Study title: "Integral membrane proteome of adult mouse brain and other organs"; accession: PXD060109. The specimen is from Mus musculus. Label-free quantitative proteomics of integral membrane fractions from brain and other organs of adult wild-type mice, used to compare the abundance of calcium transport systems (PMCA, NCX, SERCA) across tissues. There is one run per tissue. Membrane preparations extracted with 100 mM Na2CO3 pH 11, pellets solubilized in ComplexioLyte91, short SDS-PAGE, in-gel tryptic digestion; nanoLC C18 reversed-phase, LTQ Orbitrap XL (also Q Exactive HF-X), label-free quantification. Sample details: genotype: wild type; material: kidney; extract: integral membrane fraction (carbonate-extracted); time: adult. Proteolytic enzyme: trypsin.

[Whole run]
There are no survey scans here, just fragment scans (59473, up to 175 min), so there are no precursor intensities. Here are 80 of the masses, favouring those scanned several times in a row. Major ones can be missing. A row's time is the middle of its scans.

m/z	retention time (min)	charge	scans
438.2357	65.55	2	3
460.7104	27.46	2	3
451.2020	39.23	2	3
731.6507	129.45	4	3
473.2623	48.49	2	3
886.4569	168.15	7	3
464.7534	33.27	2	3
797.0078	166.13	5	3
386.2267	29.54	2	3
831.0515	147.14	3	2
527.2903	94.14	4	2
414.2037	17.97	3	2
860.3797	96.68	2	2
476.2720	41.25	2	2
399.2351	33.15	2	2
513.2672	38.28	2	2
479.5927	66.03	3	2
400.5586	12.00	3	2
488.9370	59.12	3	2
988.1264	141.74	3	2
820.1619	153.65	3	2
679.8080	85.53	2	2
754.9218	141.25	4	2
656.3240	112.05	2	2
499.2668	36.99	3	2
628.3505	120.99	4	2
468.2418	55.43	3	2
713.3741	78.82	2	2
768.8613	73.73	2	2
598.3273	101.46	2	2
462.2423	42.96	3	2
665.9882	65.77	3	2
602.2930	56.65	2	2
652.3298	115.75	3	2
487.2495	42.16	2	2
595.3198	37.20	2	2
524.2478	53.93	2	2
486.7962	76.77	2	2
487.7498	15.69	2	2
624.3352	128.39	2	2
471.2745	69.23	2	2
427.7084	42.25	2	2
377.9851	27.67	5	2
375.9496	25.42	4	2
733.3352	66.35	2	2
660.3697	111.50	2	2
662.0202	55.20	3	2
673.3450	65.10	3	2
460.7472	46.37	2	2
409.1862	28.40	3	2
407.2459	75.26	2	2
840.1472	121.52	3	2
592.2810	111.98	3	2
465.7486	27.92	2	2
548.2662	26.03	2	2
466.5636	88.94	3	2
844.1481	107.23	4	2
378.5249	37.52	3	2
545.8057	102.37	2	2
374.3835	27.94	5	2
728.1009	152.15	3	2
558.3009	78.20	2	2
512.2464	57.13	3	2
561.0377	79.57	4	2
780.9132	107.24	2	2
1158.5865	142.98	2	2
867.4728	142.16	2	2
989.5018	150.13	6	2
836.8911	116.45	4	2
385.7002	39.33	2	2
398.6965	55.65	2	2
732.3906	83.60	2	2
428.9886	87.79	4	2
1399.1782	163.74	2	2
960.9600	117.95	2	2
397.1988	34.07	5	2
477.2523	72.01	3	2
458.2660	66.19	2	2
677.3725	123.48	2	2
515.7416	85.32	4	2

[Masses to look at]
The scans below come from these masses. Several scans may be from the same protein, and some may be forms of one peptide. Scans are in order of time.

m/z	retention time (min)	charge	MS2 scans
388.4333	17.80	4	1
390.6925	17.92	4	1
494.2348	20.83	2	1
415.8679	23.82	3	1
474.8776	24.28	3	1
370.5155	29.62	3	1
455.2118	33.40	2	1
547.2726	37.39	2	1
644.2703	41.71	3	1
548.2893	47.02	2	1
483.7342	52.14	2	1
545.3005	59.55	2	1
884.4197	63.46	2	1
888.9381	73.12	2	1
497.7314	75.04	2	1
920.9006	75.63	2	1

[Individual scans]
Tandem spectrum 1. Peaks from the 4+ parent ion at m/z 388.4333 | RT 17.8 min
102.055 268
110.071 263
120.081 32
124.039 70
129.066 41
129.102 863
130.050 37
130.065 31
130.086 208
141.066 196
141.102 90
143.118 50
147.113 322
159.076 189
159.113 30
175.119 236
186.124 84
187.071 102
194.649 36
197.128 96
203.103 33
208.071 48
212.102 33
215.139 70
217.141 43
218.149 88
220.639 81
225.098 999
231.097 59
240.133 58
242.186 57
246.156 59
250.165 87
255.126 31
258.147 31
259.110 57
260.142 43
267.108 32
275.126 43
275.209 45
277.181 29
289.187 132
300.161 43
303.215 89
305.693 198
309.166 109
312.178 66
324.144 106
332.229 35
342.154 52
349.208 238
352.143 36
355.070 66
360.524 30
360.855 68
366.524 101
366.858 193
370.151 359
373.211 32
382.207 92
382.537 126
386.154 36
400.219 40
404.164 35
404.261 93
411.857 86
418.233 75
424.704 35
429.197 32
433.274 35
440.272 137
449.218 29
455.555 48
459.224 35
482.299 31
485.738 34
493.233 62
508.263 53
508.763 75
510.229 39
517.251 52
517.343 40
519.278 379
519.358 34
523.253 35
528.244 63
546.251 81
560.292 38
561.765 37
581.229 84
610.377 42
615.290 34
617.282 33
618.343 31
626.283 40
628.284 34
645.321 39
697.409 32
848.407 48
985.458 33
Top hit: GEIEHHC(triox)SGLHRK
Confidence in the match: very likely
Protein: Golgi apparatus protein 1 (Glg1, Q61543)
Fragment annotation:
- 102.055: imm E
- 110.071: imm H
- 129.102: y1-H2O+
- 130.086: y1-NH3+
- 147.113: y1+
- 159.076: a2+
- 187.071: b2+
- 220.639: y3++
- 240.133: int. SGL-H2O
- 258.147: int. SGL
- 277.181: y4++
- 303.215: y2+
- 305.693: y5++
- 349.208: y6++
- 386.154: int. EHH-H2O
- 404.164: int. EHH
- 424.704: y7++
- 429.197: b4+
- 440.272: y3+
- 455.555: y11+++
- 493.233: y8++
- 517.251: int. IEHH
- 561.765: y9++
- 610.377: y5+
- 617.282: y10-H2O++
- 626.283: y10++
- 697.409: y6+
- 848.407: y7+
- 985.458: y8+

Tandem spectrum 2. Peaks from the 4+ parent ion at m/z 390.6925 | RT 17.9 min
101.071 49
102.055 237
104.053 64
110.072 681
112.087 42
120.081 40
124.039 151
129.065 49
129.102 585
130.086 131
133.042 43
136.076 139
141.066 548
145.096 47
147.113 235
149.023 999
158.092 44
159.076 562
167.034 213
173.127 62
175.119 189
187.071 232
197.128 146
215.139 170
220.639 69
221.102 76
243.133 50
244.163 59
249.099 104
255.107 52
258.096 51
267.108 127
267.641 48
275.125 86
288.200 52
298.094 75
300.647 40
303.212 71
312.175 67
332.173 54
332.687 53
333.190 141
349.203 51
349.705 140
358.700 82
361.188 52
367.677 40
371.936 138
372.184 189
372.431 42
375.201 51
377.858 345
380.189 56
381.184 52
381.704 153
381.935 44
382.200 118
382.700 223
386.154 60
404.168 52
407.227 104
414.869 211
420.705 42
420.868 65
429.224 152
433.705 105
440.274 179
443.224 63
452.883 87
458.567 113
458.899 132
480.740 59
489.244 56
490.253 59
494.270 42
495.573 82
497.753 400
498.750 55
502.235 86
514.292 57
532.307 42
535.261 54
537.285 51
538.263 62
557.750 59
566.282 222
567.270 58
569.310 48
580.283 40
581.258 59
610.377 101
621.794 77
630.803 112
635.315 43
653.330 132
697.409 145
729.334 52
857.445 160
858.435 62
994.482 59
Against scan 1, this peptide measures about 9.04 Da heavier. The peaks in common include that scan's b2+, y1+, y2+, y3+, y3++, y5+ and y6+. Moved by the same mass, divided by the ion's charge: that scan's y7+ to 857.445, y7++ to 429.224, y8++ to 497.753, y9++ to 566.282, y10++ to 630.803.
Top hit: GEIEHHC(cam)SGLHRK
Confidence in the match: near certain
Protein: Golgi apparatus protein 1 (Glg1, Q61543)
Fragment annotation:
- 102.055: imm E
- 110.072: imm H
- 112.087: imm R-NH3
- 129.102: y1-H2O+
- 130.086: y1-NH3+
- 133.042: imm C(cam)
- 147.113: y1+
- 159.076: a2+
- 187.071: b2+
- 220.639: y3++
- 303.212: y2+
- 332.173: y8+++
- 377.858: y9+++
- 386.154: int. EHH-H2O
- 404.168: int. EHH
- 420.868: y10+++
- 429.224: y7++
- 440.274: y3+
- 458.567: y11+++
- 458.899: y11+++ isotope
- 489.244: y8-NH3++
- 497.753: y8++
- 566.282: y9++
- 610.377: y5+
- 621.794: y10-H2O++
- 630.803: y10++
- 697.409: y6+
- 857.445: y7+

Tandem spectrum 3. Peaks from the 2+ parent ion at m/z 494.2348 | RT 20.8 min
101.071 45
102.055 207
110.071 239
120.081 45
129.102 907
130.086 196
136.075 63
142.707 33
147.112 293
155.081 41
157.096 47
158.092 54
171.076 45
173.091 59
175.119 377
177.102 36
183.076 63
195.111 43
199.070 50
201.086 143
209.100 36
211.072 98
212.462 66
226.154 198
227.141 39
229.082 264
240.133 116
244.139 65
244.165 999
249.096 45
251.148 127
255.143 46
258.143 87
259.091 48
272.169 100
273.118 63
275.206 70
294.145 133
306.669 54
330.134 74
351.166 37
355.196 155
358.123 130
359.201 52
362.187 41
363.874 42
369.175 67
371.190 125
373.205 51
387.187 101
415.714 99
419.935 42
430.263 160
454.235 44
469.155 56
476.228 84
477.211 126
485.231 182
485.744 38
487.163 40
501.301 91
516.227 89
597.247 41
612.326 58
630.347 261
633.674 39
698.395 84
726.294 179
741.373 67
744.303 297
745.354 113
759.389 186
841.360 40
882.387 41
Top hit: (fo)-EAEEKEPK
Confidence in the match: very likely
Protein: Golgi apparatus protein 1 (Glg1, Q61543)
Fragment annotation:
- 102.055: imm E
- 129.102: y1-H2O+
- 130.086: y1-NH3+
- 147.112: y1+
- 201.086: a2+
- 211.072: b2-H2O+
- 226.154: y2-H2O+
- 227.141: y2-NH3+
- 229.082: b2+
- 240.133: int. EK-H2O
- 244.165: y2+
- 258.143: int. EK
- 259.091: int. EE
- 306.669: y5-H2O++
- 330.134: a3+
- 355.196: y3-H2O+
- 358.123: b3+
- 369.175: int. EEK-H2O
- 371.190: y6-H2O++
- 373.205: y3+
- 387.187: int. EEK
- 415.714: y7++
- 469.155: b4-H2O+
- 485.231: parent-H2O++
- 487.163: b4+
- 501.301: y4+
- 516.227: int. EEKE
- 597.247: b5-H2O+
- 612.326: y5-H2O+
- 630.347: y5+
- 726.294: b6-H2O+
- 741.373: y6-H2O+
- 744.303: b6+
- 759.389: y6+
- 841.360: b7+

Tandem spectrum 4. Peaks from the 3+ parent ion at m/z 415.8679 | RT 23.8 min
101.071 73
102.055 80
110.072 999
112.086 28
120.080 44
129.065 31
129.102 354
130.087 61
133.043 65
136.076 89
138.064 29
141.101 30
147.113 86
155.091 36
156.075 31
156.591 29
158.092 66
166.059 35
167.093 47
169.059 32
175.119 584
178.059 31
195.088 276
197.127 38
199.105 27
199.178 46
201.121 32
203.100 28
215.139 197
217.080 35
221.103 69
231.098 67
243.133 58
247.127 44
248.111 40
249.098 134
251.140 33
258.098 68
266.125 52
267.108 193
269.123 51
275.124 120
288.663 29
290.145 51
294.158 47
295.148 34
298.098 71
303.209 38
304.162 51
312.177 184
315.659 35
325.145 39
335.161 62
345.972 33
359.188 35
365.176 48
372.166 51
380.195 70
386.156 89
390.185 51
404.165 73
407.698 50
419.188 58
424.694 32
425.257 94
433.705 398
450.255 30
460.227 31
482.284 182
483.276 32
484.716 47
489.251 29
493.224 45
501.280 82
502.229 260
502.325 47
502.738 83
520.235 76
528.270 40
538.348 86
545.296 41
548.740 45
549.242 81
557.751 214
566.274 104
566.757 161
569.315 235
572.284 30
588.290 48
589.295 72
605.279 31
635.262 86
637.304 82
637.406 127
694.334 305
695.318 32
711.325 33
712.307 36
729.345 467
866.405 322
Top hit: IEHHC(cam)SGLHR
Confidence in the match: near certain
Protein: Golgi apparatus protein 1 (Glg1, Q61543)
Fragment annotation:
- 102.055: imm E
- 110.072: imm H
- 112.086: imm R-NH3
- 133.043: imm C(cam)
- 156.591: y2++
- 158.092: y1-NH3+
- 175.119: y1+
- 215.139: a2+
- 243.133: b2+
- 247.127: int. HH-CO
- 249.098: int. EH-H2O
- 267.108: int. EH
- 275.124: int. HH
- 295.148: y2-NH3+
- 298.098: int. HC(cam)
- 312.177: y2+
- 335.161: y8+++
- 365.176: y6++
- 380.195: b3+
- 386.156: int. EHH-H2O
- 404.165: int. EHH
- 425.257: y3+
- 433.705: y7++
- 482.284: y4+
- 493.224: y8-H2O++
- 502.229: y8++
- 557.751: y9-H2O++
- 566.757: y9++
- 569.315: y5+
- 729.345: y6+
- 866.405: y7+

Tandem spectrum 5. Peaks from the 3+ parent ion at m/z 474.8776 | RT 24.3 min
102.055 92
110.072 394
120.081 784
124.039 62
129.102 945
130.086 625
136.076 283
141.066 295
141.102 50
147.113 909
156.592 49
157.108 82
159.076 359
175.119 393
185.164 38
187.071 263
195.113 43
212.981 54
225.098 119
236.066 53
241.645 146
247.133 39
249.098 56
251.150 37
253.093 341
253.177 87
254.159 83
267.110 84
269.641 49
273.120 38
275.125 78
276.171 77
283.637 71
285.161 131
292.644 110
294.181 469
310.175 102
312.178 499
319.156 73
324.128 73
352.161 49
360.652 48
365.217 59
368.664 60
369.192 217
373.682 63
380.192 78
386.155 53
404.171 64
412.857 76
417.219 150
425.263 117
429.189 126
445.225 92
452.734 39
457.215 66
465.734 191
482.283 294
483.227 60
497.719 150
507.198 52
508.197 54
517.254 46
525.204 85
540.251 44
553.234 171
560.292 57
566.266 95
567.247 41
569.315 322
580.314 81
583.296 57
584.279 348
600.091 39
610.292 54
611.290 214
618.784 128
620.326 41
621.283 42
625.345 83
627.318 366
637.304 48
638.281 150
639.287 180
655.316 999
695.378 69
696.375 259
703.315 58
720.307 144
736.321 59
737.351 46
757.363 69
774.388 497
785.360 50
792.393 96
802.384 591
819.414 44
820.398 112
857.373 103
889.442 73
Compared with scan 1, the neutral mass is about 128.09 Da lighter. Shared peaks include scan 1's b2+. Moved by the same mass, divided by the ion's charge: scan 1's y2+ to 175.119 (y1+ here), y3+ to 312.178 (y2+ here), y3++ to 156.592 (y2++ here), y5+ to 482.283 (y4+ here), y5++ to 241.645 (y4++ here).
Top hit: GEIEHHC(triox)SGLHR
Confidence in the match: very likely
Protein: Golgi apparatus protein 1 (Glg1, Q61543)
Fragment annotation:
- 102.055: imm E
- 110.072: imm H
- 156.592: y2++
- 157.108: y1-H2O+
- 159.076: a2+
- 175.119: y1+
- 187.071: b2+
- 241.645: y4++
- 283.637: b5++
- 285.161: y5++
- 312.178: y2+
- 352.161: b6++
- 360.652: y6++
- 380.192: int. IEH
- 412.857: y10+++
- 425.263: y3+
- 429.189: y7++
- 482.283: y4+
- 497.719: y8++
- 517.254: int. IEHH
- 553.234: y9-H2O++
- 566.266: b5+
- 569.315: y5+
- 618.784: y10++
- 703.315: b6+
- 720.307: y6+
- 857.373: y7+

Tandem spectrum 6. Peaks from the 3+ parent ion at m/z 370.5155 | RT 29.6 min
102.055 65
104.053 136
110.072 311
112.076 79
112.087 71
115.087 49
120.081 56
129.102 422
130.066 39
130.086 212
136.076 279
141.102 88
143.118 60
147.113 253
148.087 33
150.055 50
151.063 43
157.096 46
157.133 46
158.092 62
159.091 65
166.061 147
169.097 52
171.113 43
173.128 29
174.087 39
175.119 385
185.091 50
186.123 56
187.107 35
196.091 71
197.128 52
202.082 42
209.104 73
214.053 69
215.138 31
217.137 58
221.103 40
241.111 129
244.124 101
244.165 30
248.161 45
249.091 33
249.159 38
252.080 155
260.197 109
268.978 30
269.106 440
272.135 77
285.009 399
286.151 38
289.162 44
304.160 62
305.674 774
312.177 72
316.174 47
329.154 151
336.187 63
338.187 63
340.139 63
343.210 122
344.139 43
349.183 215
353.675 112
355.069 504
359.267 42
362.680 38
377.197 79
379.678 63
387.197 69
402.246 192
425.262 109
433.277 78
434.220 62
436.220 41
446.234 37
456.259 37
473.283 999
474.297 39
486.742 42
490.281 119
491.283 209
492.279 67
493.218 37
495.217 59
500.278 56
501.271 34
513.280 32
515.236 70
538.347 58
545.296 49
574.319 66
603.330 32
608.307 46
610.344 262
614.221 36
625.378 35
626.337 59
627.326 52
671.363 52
Top hit: M(ox)AC(cam)KEDVLK
Confidence in the match: very likely
Protein: Golgi apparatus protein 1 (Glg1, Q61543)
Fragment annotation:
- 102.055: imm E
- 104.053: imm M
- 129.102: y1-H2O+
- 130.086: y1-NH3+
- 147.113: y1+
- 260.197: y2+
- 349.183: parent-CH4SO+++
- 359.267: y3+
- 446.234: y7++
- 474.297: y4+
- 603.330: y5+

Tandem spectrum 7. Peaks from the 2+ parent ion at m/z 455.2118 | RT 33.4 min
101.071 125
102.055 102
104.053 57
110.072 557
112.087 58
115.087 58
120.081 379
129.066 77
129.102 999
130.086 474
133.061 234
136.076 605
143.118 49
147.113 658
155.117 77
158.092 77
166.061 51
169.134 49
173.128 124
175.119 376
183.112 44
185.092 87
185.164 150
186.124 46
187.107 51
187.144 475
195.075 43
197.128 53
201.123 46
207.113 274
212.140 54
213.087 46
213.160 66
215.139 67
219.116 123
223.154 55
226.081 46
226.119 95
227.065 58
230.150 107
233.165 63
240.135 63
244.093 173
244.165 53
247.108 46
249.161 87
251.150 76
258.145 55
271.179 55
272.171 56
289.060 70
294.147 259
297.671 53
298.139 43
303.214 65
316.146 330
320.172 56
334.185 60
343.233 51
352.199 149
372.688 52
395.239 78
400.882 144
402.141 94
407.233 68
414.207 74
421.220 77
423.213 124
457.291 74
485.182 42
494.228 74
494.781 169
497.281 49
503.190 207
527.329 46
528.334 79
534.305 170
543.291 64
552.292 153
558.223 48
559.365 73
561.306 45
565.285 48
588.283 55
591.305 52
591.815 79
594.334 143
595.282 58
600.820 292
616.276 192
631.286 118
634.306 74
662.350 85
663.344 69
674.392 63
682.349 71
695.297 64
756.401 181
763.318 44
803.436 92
Top hit: TLHC(triox)LM(ox)K
Confidence in the match: very likely
Protein: Golgi apparatus protein 1 (Glg1, Q61543)
Fragment annotation:
- 104.053: imm M
- 110.072: imm H
- 129.102: y1-H2O+
- 130.086: y1-NH3+
- 147.113: y1+
- 187.144: a2+
- 197.128: b2-H2O+
- 215.139: b2+
- 230.150: y2-CH4SO+
- 294.147: y2+
- 334.185: b3-H2O+
- 343.233: y3-CH4SO+
- 352.199: b3+
- 402.141: int. LHC(triox)
- 407.233: y3+
- 423.213: parent-CH4SO++
- 485.182: b4-H2O+
- 494.228: y4-CH4SO+
- 503.190: b4+
- 558.223: y4+
- 588.283: a5+
- 616.276: b5+
- 631.286: y5-CH4SO+
- 763.318: b6+

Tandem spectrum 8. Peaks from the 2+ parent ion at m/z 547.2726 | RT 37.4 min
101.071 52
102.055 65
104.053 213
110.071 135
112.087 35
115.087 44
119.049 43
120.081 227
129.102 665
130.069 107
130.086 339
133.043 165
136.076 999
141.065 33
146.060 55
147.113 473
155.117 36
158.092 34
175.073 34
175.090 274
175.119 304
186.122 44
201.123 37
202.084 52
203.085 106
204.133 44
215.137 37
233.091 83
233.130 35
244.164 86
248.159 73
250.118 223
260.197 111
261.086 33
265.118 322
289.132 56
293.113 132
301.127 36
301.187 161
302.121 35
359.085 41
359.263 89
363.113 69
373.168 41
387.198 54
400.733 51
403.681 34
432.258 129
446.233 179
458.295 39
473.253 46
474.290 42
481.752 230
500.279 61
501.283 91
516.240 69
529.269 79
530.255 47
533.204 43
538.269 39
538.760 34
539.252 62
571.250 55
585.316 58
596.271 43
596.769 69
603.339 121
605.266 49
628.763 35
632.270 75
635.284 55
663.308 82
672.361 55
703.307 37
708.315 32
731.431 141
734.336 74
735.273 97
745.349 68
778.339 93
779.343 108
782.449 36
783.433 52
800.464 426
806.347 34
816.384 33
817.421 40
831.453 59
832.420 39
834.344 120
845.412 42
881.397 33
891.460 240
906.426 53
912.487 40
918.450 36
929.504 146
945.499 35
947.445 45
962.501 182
Compared with scan 6, the neutral mass is about 15.99 Da lighter. Shared peaks include scan 6's y1+, y2+, y3+, y4+, y5+ and y7++.
Top hit: MAC(cam)KEDVLK
Confidence in the match: near certain
Protein: Golgi apparatus protein 1 (Glg1, Q61543)
Fragment annotation:
- 102.055: imm E
- 104.053: imm M
- 129.102: y1-H2O+
- 130.086: y1-NH3+
- 133.043: imm C(cam)
- 147.113: y1+
- 175.090: a2+
- 203.085: b2+
- 260.197: y2+
- 302.121: b5-NH3++
- 359.263: y3+
- 363.113: b3+
- 373.168: int. KED
- 446.233: y7++
- 474.290: y4+
- 481.752: y8++
- 533.204: int. C(cam)KED
- 538.269: parent-H2O++
- 538.760: parent-NH3++
- 585.316: y5-H2O+
- 603.339: y5+
- 731.431: y6+
- 735.273: b6+
- 806.347: a7+
- 834.344: b7+
- 891.460: y7+
- 947.445: b8+
- 962.501: y8+

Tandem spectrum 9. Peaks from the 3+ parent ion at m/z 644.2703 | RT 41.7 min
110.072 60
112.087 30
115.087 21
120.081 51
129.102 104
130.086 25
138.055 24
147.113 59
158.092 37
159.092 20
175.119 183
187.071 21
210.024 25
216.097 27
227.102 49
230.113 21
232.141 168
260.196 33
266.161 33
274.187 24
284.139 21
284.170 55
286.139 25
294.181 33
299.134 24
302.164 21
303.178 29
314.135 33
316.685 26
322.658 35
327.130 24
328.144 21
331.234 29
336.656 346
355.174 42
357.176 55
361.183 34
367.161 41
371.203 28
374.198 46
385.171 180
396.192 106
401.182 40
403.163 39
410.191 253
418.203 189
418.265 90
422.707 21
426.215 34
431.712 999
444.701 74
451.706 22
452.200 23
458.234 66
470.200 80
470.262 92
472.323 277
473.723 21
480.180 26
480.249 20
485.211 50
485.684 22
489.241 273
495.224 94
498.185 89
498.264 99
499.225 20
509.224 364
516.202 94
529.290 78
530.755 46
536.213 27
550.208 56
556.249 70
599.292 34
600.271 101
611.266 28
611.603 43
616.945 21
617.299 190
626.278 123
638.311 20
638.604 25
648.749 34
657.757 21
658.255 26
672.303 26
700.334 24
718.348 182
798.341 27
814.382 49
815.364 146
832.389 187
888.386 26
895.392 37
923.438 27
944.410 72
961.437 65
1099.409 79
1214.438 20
Top hit: DDRERFC(triox)ENTQAGEGR
Confidence in the match: very likely
Protein: Golgi apparatus protein 1 (Glg1, Q61543)
Fragment annotation:
- 112.087: imm R-NH3
- 120.081: imm F
- 158.092: y1-NH3+
- 175.119: y1+
- 187.071: int. GE
- 216.097: int. NT
- 230.113: int. TQ
- 232.141: y2+
- 328.144: b5-NH3++
- 336.656: b5++
- 361.183: y3+
- 401.182: y4-NH3+
- 410.191: b6++
- 418.203: y4+
- 485.684: b7++
- 489.241: y5+
- 516.202: b4+
- 550.208: b8++
- 599.292: y6-H2O+
- 600.271: y6-NH3+
- 617.299: y6+
- 648.749: b10-H2O++
- 657.757: b10++
- 658.255: b10++ isotope
- 672.303: b5+
- 700.334: y7-H2O+
- 718.348: y7+
- 814.382: y8-H2O+
- 815.364: y8-NH3+
- 832.389: y8+
- 944.410: y9-NH3+
- 961.437: y9+
- 1099.409: b8+

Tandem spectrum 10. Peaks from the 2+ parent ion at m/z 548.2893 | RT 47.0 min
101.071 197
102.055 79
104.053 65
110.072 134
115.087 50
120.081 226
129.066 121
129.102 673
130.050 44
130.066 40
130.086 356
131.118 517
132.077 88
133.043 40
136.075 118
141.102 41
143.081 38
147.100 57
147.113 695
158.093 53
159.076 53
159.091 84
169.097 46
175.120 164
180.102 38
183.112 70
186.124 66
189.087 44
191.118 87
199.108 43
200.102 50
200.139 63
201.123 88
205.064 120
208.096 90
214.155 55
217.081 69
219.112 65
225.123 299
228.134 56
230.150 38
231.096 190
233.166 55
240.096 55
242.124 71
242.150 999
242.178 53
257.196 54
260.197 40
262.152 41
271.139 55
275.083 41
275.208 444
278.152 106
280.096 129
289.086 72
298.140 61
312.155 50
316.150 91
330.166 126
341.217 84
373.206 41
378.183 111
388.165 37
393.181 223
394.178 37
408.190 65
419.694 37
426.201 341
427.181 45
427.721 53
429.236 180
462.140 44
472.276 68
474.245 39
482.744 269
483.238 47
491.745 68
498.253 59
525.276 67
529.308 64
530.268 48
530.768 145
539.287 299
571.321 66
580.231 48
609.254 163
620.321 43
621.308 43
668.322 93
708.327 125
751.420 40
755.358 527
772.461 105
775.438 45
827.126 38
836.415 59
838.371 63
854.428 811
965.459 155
Top hit: IQVSELC(triox)KK
Confidence in the match: very likely
Protein: Golgi apparatus protein 1 (Glg1, Q61543)
Fragment annotation:
- 101.071: imm Q
- 102.055: imm E
- 129.102: y1-H2O+
- 130.086: y1-NH3+
- 147.113: y1+
- 189.087: int. SE-CO
- 200.139: int. QV-CO
- 214.155: a2+
- 217.081: int. SE
- 225.123: b2-NH3+
- 228.134: int. QV
- 242.150: b2+
- 257.196: y2-H2O+
- 275.208: y2+
- 280.096: int. C(triox)K
- 298.140: int. VSE-H2O
- 312.155: int. SEL-H2O
- 316.150: int. VSE
- 330.166: int. SEL
- 341.217: b3+
- 378.183: y6++
- 393.181: int. LC(triox)K
- 408.190: y3-H2O+
- 426.201: y3+
- 427.721: y7++
- 429.236: int. VSEL
- 482.744: y8-H2O++
- 483.238: y8-NH3++
- 491.745: y8++
- 539.287: y4+
- 668.322: y5+
- 755.358: y6+
- 836.415: y7-H2O+
- 854.428: y7+
- 965.459: y8-NH3+

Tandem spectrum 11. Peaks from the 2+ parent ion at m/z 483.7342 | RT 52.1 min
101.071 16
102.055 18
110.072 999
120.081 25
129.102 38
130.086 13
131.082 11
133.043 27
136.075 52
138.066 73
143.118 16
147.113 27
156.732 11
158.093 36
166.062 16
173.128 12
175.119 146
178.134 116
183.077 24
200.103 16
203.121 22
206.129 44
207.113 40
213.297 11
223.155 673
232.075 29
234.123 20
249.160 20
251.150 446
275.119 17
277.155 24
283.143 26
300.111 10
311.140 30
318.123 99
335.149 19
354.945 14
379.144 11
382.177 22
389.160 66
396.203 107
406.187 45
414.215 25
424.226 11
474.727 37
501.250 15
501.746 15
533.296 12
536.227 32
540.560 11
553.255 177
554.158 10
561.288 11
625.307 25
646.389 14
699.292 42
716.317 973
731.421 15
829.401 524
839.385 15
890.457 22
Top hit: HLYFAC(cam)R
Confidence in the match: near certain
Protein: Golgi apparatus protein 1 (Glg1, Q61543)
Fragment annotation:
- 110.072: imm H
- 120.081: imm F
- 133.043: imm C(cam)
- 136.075: imm Y
- 158.093: y1-NH3+
- 175.119: y1+
- 223.155: a2+
- 232.075: int. AC(cam)
- 249.160: int. LY-CO
- 251.150: b2+
- 277.155: int. LY
- 283.143: int. YF-CO
- 311.140: int. YF
- 318.123: y2-NH3+
- 335.149: y2+
- 379.144: int. FAC(cam)
- 382.177: int. YFA
- 389.160: y3-NH3+
- 396.203: b3-H2O+
- 406.187: y3+
- 414.215: b3+
- 424.226: int. LYF
- 474.727: parent-H2O++
- 536.227: y4-NH3+
- 553.255: y4+
- 699.292: y5-NH3+
- 716.317: y5+
- 829.401: y6+

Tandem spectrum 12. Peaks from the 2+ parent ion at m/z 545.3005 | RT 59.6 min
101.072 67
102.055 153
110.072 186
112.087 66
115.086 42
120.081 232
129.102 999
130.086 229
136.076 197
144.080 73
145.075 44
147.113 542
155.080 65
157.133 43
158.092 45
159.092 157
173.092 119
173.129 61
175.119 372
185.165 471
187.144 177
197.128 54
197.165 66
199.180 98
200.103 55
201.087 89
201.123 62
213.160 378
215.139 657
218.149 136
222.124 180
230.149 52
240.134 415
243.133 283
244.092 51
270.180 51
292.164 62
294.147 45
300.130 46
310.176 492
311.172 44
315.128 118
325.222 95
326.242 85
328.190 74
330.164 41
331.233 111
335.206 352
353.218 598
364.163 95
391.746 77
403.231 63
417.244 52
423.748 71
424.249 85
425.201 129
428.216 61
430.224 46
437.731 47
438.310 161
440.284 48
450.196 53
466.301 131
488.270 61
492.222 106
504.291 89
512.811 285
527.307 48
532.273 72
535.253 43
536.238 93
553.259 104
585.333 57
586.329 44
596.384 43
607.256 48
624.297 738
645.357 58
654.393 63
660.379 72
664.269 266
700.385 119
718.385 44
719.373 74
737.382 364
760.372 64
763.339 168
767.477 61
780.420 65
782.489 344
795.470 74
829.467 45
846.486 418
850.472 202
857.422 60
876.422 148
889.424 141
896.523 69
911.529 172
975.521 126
Top hit: (pyro)-QKLIAQDYK
Confidence in the match: near certain
Protein: Golgi apparatus protein 1 (Glg1, Q61543)
Fragment annotation:
- 101.072: imm Q
- 129.102: y1-H2O+
- 130.086: y1-NH3+
- 136.076: imm Y
- 147.113: y1+
- 222.124: b2-H2O+
- 240.134: b2+
- 292.164: y2-H2O+
- 310.176: y2+
- 315.128: int. AQD
- 325.222: a3+
- 335.206: b3-H2O+
- 353.218: b3+
- 425.201: y3+
- 428.216: int. IAQD
- 438.310: a4+
- 466.301: b4+
- 535.253: y4-H2O+
- 536.238: y4-NH3+
- 553.259: y4+
- 624.297: y5+
- 719.373: y6-H2O+
- 737.382: y6+
- 780.420: b7+
- 850.472: y7+

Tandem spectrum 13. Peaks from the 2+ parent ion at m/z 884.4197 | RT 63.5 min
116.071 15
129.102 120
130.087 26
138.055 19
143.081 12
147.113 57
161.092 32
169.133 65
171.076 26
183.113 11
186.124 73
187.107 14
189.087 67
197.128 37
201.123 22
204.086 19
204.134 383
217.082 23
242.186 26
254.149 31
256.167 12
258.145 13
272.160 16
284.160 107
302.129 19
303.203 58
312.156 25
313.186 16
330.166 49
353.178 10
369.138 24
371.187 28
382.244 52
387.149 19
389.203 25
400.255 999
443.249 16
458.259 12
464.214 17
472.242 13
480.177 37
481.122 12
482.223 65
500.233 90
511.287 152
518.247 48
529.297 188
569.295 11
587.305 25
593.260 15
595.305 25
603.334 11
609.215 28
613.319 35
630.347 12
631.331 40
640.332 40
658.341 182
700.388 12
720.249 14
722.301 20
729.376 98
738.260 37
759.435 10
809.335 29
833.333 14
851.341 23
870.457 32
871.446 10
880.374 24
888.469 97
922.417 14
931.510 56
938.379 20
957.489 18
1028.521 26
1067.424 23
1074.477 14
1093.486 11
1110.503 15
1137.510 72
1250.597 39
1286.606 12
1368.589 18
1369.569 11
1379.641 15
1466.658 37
Top hit: STISEIKEC(triox)AEEPVGK
Confidence in the match: very likely
Protein: Golgi apparatus protein 1 (Glg1, Q61543)
Fragment annotation:
- 129.102: y1-H2O+
- 130.087: y1-NH3+
- 147.113: y1+
- 161.092: a2+
- 169.133: int. PV-CO
- 171.076: b2-H2O+
- 183.113: int. IS-H2O
- 186.124: y2-H2O+
- 187.107: y2-NH3+
- 189.087: b2+
- 197.128: int. PV
- 201.123: int. IS
- 204.134: y2+
- 217.082: int. SE
- 242.186: int. IK
- 254.149: int. PVG
- 258.145: int. KE
- 284.160: b3-H2O+
- 303.203: y3+
- 312.156: int. ISE-H2O
- 330.166: int. ISE
- 382.244: y4-H2O+
- 389.203: b4+
- 400.255: y4+
- 443.249: int. ISEI
- 458.259: int. SEIK
- 480.177: int. KEC(triox)A
- 481.122: int. EC(triox)AE
- 500.233: b5-H2O+
- 511.287: y5-H2O+
- 518.247: b5+
- 529.297: y5+
- 603.334: a6+
- 613.319: b6-H2O+
- 631.331: b6+
- 640.332: y6-H2O+
- 658.341: y6+
- 729.376: y7+
- 870.457: b8-H2O+
- 871.446: b8-NH3+
- 880.374: y8+
- 888.469: b8+
- 1110.503: b10+
- 1137.510: y10+
- 1250.597: y11+
- 1368.589: b12+
- 1379.641: y12+
- 1466.658: y13+

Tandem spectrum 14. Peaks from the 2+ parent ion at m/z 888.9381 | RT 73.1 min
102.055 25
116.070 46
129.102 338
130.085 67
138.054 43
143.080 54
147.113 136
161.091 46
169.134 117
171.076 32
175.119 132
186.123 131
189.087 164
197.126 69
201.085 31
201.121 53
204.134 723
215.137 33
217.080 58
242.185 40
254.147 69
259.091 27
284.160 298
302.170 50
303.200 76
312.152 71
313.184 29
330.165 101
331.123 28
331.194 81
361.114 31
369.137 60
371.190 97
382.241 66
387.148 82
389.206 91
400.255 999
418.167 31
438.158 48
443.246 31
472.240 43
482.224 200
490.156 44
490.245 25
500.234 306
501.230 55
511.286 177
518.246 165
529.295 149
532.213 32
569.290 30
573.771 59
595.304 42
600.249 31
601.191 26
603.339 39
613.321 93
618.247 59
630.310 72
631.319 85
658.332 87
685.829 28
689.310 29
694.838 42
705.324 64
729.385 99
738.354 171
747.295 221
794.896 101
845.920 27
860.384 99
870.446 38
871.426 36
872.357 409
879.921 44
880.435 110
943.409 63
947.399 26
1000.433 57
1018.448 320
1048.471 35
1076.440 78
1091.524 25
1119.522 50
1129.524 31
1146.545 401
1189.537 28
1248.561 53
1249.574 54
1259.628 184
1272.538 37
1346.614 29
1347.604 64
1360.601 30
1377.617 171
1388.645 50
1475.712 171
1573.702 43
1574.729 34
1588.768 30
Against scan 13, the neutral mass is about 9.04 Da heavier. Shared peaks include scan 13's b6+, y1+, y2+, y3+, y4+, y5+, y6+ and y7+. Shifted by that mass: scan 13's b10+ to 1119.522, b12+ to 1377.617, y10+ to 1146.545, y11+ to 1259.628, y13+ to 1475.712.
Top hit: STISEIKEC(cam)AEEPVGK
Confidence in the match: near certain
Protein: Golgi apparatus protein 1 (Glg1, Q61543)
Fragment annotation:
- 102.055: imm E
- 129.102: y1-H2O+
- 130.085: y1-NH3+
- 147.113: y1+
- 161.091: a2+
- 169.134: int. PV-CO
- 171.076: b2-H2O+
- 186.123: y2-H2O+
- 189.087: b2+
- 197.126: int. PV
- 201.085: int. AE
- 201.121: int. IS
- 204.134: y2+
- 215.137: int. TI
- 217.080: int. SE
- 242.185: int. IK
- 254.147: int. PVG
- 259.091: int. EE
- 284.160: b3-H2O+
- 302.170: b3+
- 303.200: y3+
- 312.152: int. ISE-H2O
- 330.165: int. ISE
- 361.114: int. EC(cam)A
- 371.190: b4-H2O+
- 382.241: y4-H2O+
- 389.206: b4+
- 400.255: y4+
- 443.246: int. ISEI
- 490.156: int. EC(cam)AE
- 500.234: b5-H2O+
- 511.286: y5-H2O+
- 518.246: b5+
- 529.295: y5+
- 573.771: y10++
- 613.321: b6-H2O+
- 630.310: y11++
- 631.319: b6+
- 658.332: y6+
- 685.829: y12-H2O++
- 689.310: b12++
- 694.838: y12++
- 729.385: y7+
- 738.354: y13++
- 794.896: y14++
- 870.446: b8-H2O+
- 871.426: b8-NH3+
- 879.921: parent-H2O++
- 880.435: parent-NH3++
- 1000.433: y9-H2O+
- 1018.448: y9+
- 1119.522: b10+
- 1129.524: y10-NH3+
- 1146.545: y10+
- 1248.561: b11+
- 1249.574: b11+ isotope
- 1259.628: y11+
- 1360.601: b12-NH3+
- 1377.617: b12+
- 1475.712: y13+
- 1588.768: y14+

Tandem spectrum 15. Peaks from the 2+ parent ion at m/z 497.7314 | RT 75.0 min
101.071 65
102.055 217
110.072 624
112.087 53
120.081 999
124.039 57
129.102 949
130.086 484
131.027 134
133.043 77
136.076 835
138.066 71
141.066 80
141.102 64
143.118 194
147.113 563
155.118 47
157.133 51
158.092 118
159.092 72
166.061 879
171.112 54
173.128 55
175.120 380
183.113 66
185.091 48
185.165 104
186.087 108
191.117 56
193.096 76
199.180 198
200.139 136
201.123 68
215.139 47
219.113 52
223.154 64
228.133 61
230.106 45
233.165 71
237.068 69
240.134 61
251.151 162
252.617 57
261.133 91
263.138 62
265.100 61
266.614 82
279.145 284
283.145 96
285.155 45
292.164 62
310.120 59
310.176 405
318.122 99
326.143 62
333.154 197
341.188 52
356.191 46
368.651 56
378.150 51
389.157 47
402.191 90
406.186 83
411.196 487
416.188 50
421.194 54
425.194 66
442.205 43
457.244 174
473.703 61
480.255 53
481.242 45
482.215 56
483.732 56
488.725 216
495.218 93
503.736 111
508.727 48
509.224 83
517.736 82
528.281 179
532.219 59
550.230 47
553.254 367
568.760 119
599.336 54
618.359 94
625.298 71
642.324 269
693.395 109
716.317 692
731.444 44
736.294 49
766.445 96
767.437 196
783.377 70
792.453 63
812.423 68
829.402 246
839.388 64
Relative to scan 11, this peptide measures about 27.99 Da heavier. The peaks in common include scan 11's y1+, y3+, y4+, y5+ and y6+. Moved by the same mass: that scan's b2+ to 279.145, b3+ to 442.205.
Top hit: (fo)-HLYFAC(cam)R
Confidence in the match: very likely
Protein: Golgi apparatus protein 1 (Glg1, Q61543)
Fragment annotation:
- 110.072: imm H
- 112.087: imm R-NH3
- 120.081: imm F
- 133.043: imm C(cam)
- 136.076: imm Y
- 138.066: a1+
- 158.092: y1-NH3+
- 166.061: b1+
- 175.120: y1+
- 191.117: int. FA-CO
- 219.113: int. FA
- 251.151: a2+
- 261.133: b2-H2O+
- 279.145: b2+
- 318.122: y2-NH3+
- 389.157: y3-NH3+
- 406.186: y3+
- 442.205: b3+
- 488.725: parent-H2O++
- 553.254: y4+
- 716.317: y5+
- 829.402: y6+

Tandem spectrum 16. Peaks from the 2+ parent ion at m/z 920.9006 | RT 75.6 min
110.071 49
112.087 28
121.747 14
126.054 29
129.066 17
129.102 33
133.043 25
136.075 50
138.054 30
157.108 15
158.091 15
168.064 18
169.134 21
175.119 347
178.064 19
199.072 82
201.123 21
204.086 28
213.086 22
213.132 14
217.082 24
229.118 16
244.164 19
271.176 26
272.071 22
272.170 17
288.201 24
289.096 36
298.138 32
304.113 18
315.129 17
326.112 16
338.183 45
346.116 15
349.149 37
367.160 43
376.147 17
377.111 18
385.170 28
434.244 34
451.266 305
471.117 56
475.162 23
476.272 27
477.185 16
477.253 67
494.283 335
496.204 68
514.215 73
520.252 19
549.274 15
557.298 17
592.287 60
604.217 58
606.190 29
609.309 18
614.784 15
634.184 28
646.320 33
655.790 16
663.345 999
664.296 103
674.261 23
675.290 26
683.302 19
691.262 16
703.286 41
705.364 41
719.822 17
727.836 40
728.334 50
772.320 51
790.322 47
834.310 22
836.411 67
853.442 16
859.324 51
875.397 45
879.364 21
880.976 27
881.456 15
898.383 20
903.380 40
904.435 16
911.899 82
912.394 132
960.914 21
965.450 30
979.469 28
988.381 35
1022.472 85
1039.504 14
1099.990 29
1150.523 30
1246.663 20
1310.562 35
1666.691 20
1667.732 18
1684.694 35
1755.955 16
Top hit: (pyro)-QVSSEC(cam)QGEMLDYRR
Confidence in the match: near certain
Protein: Golgi apparatus protein 1 (Glg1, Q61543)
Fragment annotation:
- 112.087: imm R-NH3
- 133.043: imm C(cam)
- 136.075: imm Y
- 157.108: y1-H2O+
- 158.091: y1-NH3+
- 175.119: y1+
- 298.138: b3+
- 304.113: int. SSE
- 315.129: int. QGE
- 346.116: int. C(cam)QG
- 367.160: b4-H2O+
- 377.111: int. SEC(cam)
- 385.170: b4+
- 475.162: int. EC(cam)QG
- 476.272: y3-H2O+
- 477.253: y3-NH3+
- 494.283: y3+
- 496.204: b5-H2O+
- 514.215: b5+
- 520.252: y8++
- 592.287: y4-NH3+
- 609.309: y4+
- 655.790: y10-NH3++
- 664.296: y10++
- 705.364: y5-NH3+
- 719.822: y11-H2O++
- 836.411: y6-NH3+
- 853.442: y6+
- 859.324: b8+
- 911.899: parent-H2O++
- 912.394: parent-NH3++
- 965.450: y7-NH3+
- 988.381: b9+
- 1022.472: y8-NH3+
- 1039.504: y8+
- 1150.523: y9-NH3+
- 1310.562: y10-NH3+
- 1666.691: b14+

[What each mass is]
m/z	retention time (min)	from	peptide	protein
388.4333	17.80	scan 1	GEIEHHC(triox)SGLHRK	Glg1
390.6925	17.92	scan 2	GEIEHHC(cam)SGLHRK	Glg1
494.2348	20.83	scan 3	(fo)-EAEEKEPK	Glg1
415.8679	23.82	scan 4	IEHHC(cam)SGLHR	Glg1
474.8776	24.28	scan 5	GEIEHHC(triox)SGLHR	Glg1
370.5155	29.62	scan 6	M(ox)AC(cam)KEDVLK	Glg1
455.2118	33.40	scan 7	TLHC(triox)LM(ox)K	Glg1
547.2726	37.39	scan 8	MAC(cam)KEDVLK	Glg1
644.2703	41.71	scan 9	DDRERFC(triox)ENTQAGEGR	Glg1
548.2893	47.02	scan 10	IQVSELC(triox)KK	Glg1
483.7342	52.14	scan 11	HLYFAC(cam)R	Glg1
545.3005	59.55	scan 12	(pyro)-QKLIAQDYK	Glg1
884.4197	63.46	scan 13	STISEIKEC(triox)AEEPVGK	Glg1
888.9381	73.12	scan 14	STISEIKEC(cam)AEEPVGK	Glg1
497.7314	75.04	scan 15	(fo)-HLYFAC(cam)R	Glg1
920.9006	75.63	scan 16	(pyro)-QVSSEC(cam)QGEMLDYRR	Glg1

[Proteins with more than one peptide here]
- Scans 1, 2, 3, 4, 5, 6, 7, 8, 9, 10, 11, 12, 13, 14, 15 and 16: 12 peptides of Golgi apparatus protein 1 (Glg1, Q61543). These scans cover residues 178-193, 273-289, 307-329, 355-363, 410-424, 442-454, 457-463 and 753-761 of its 1175 residues.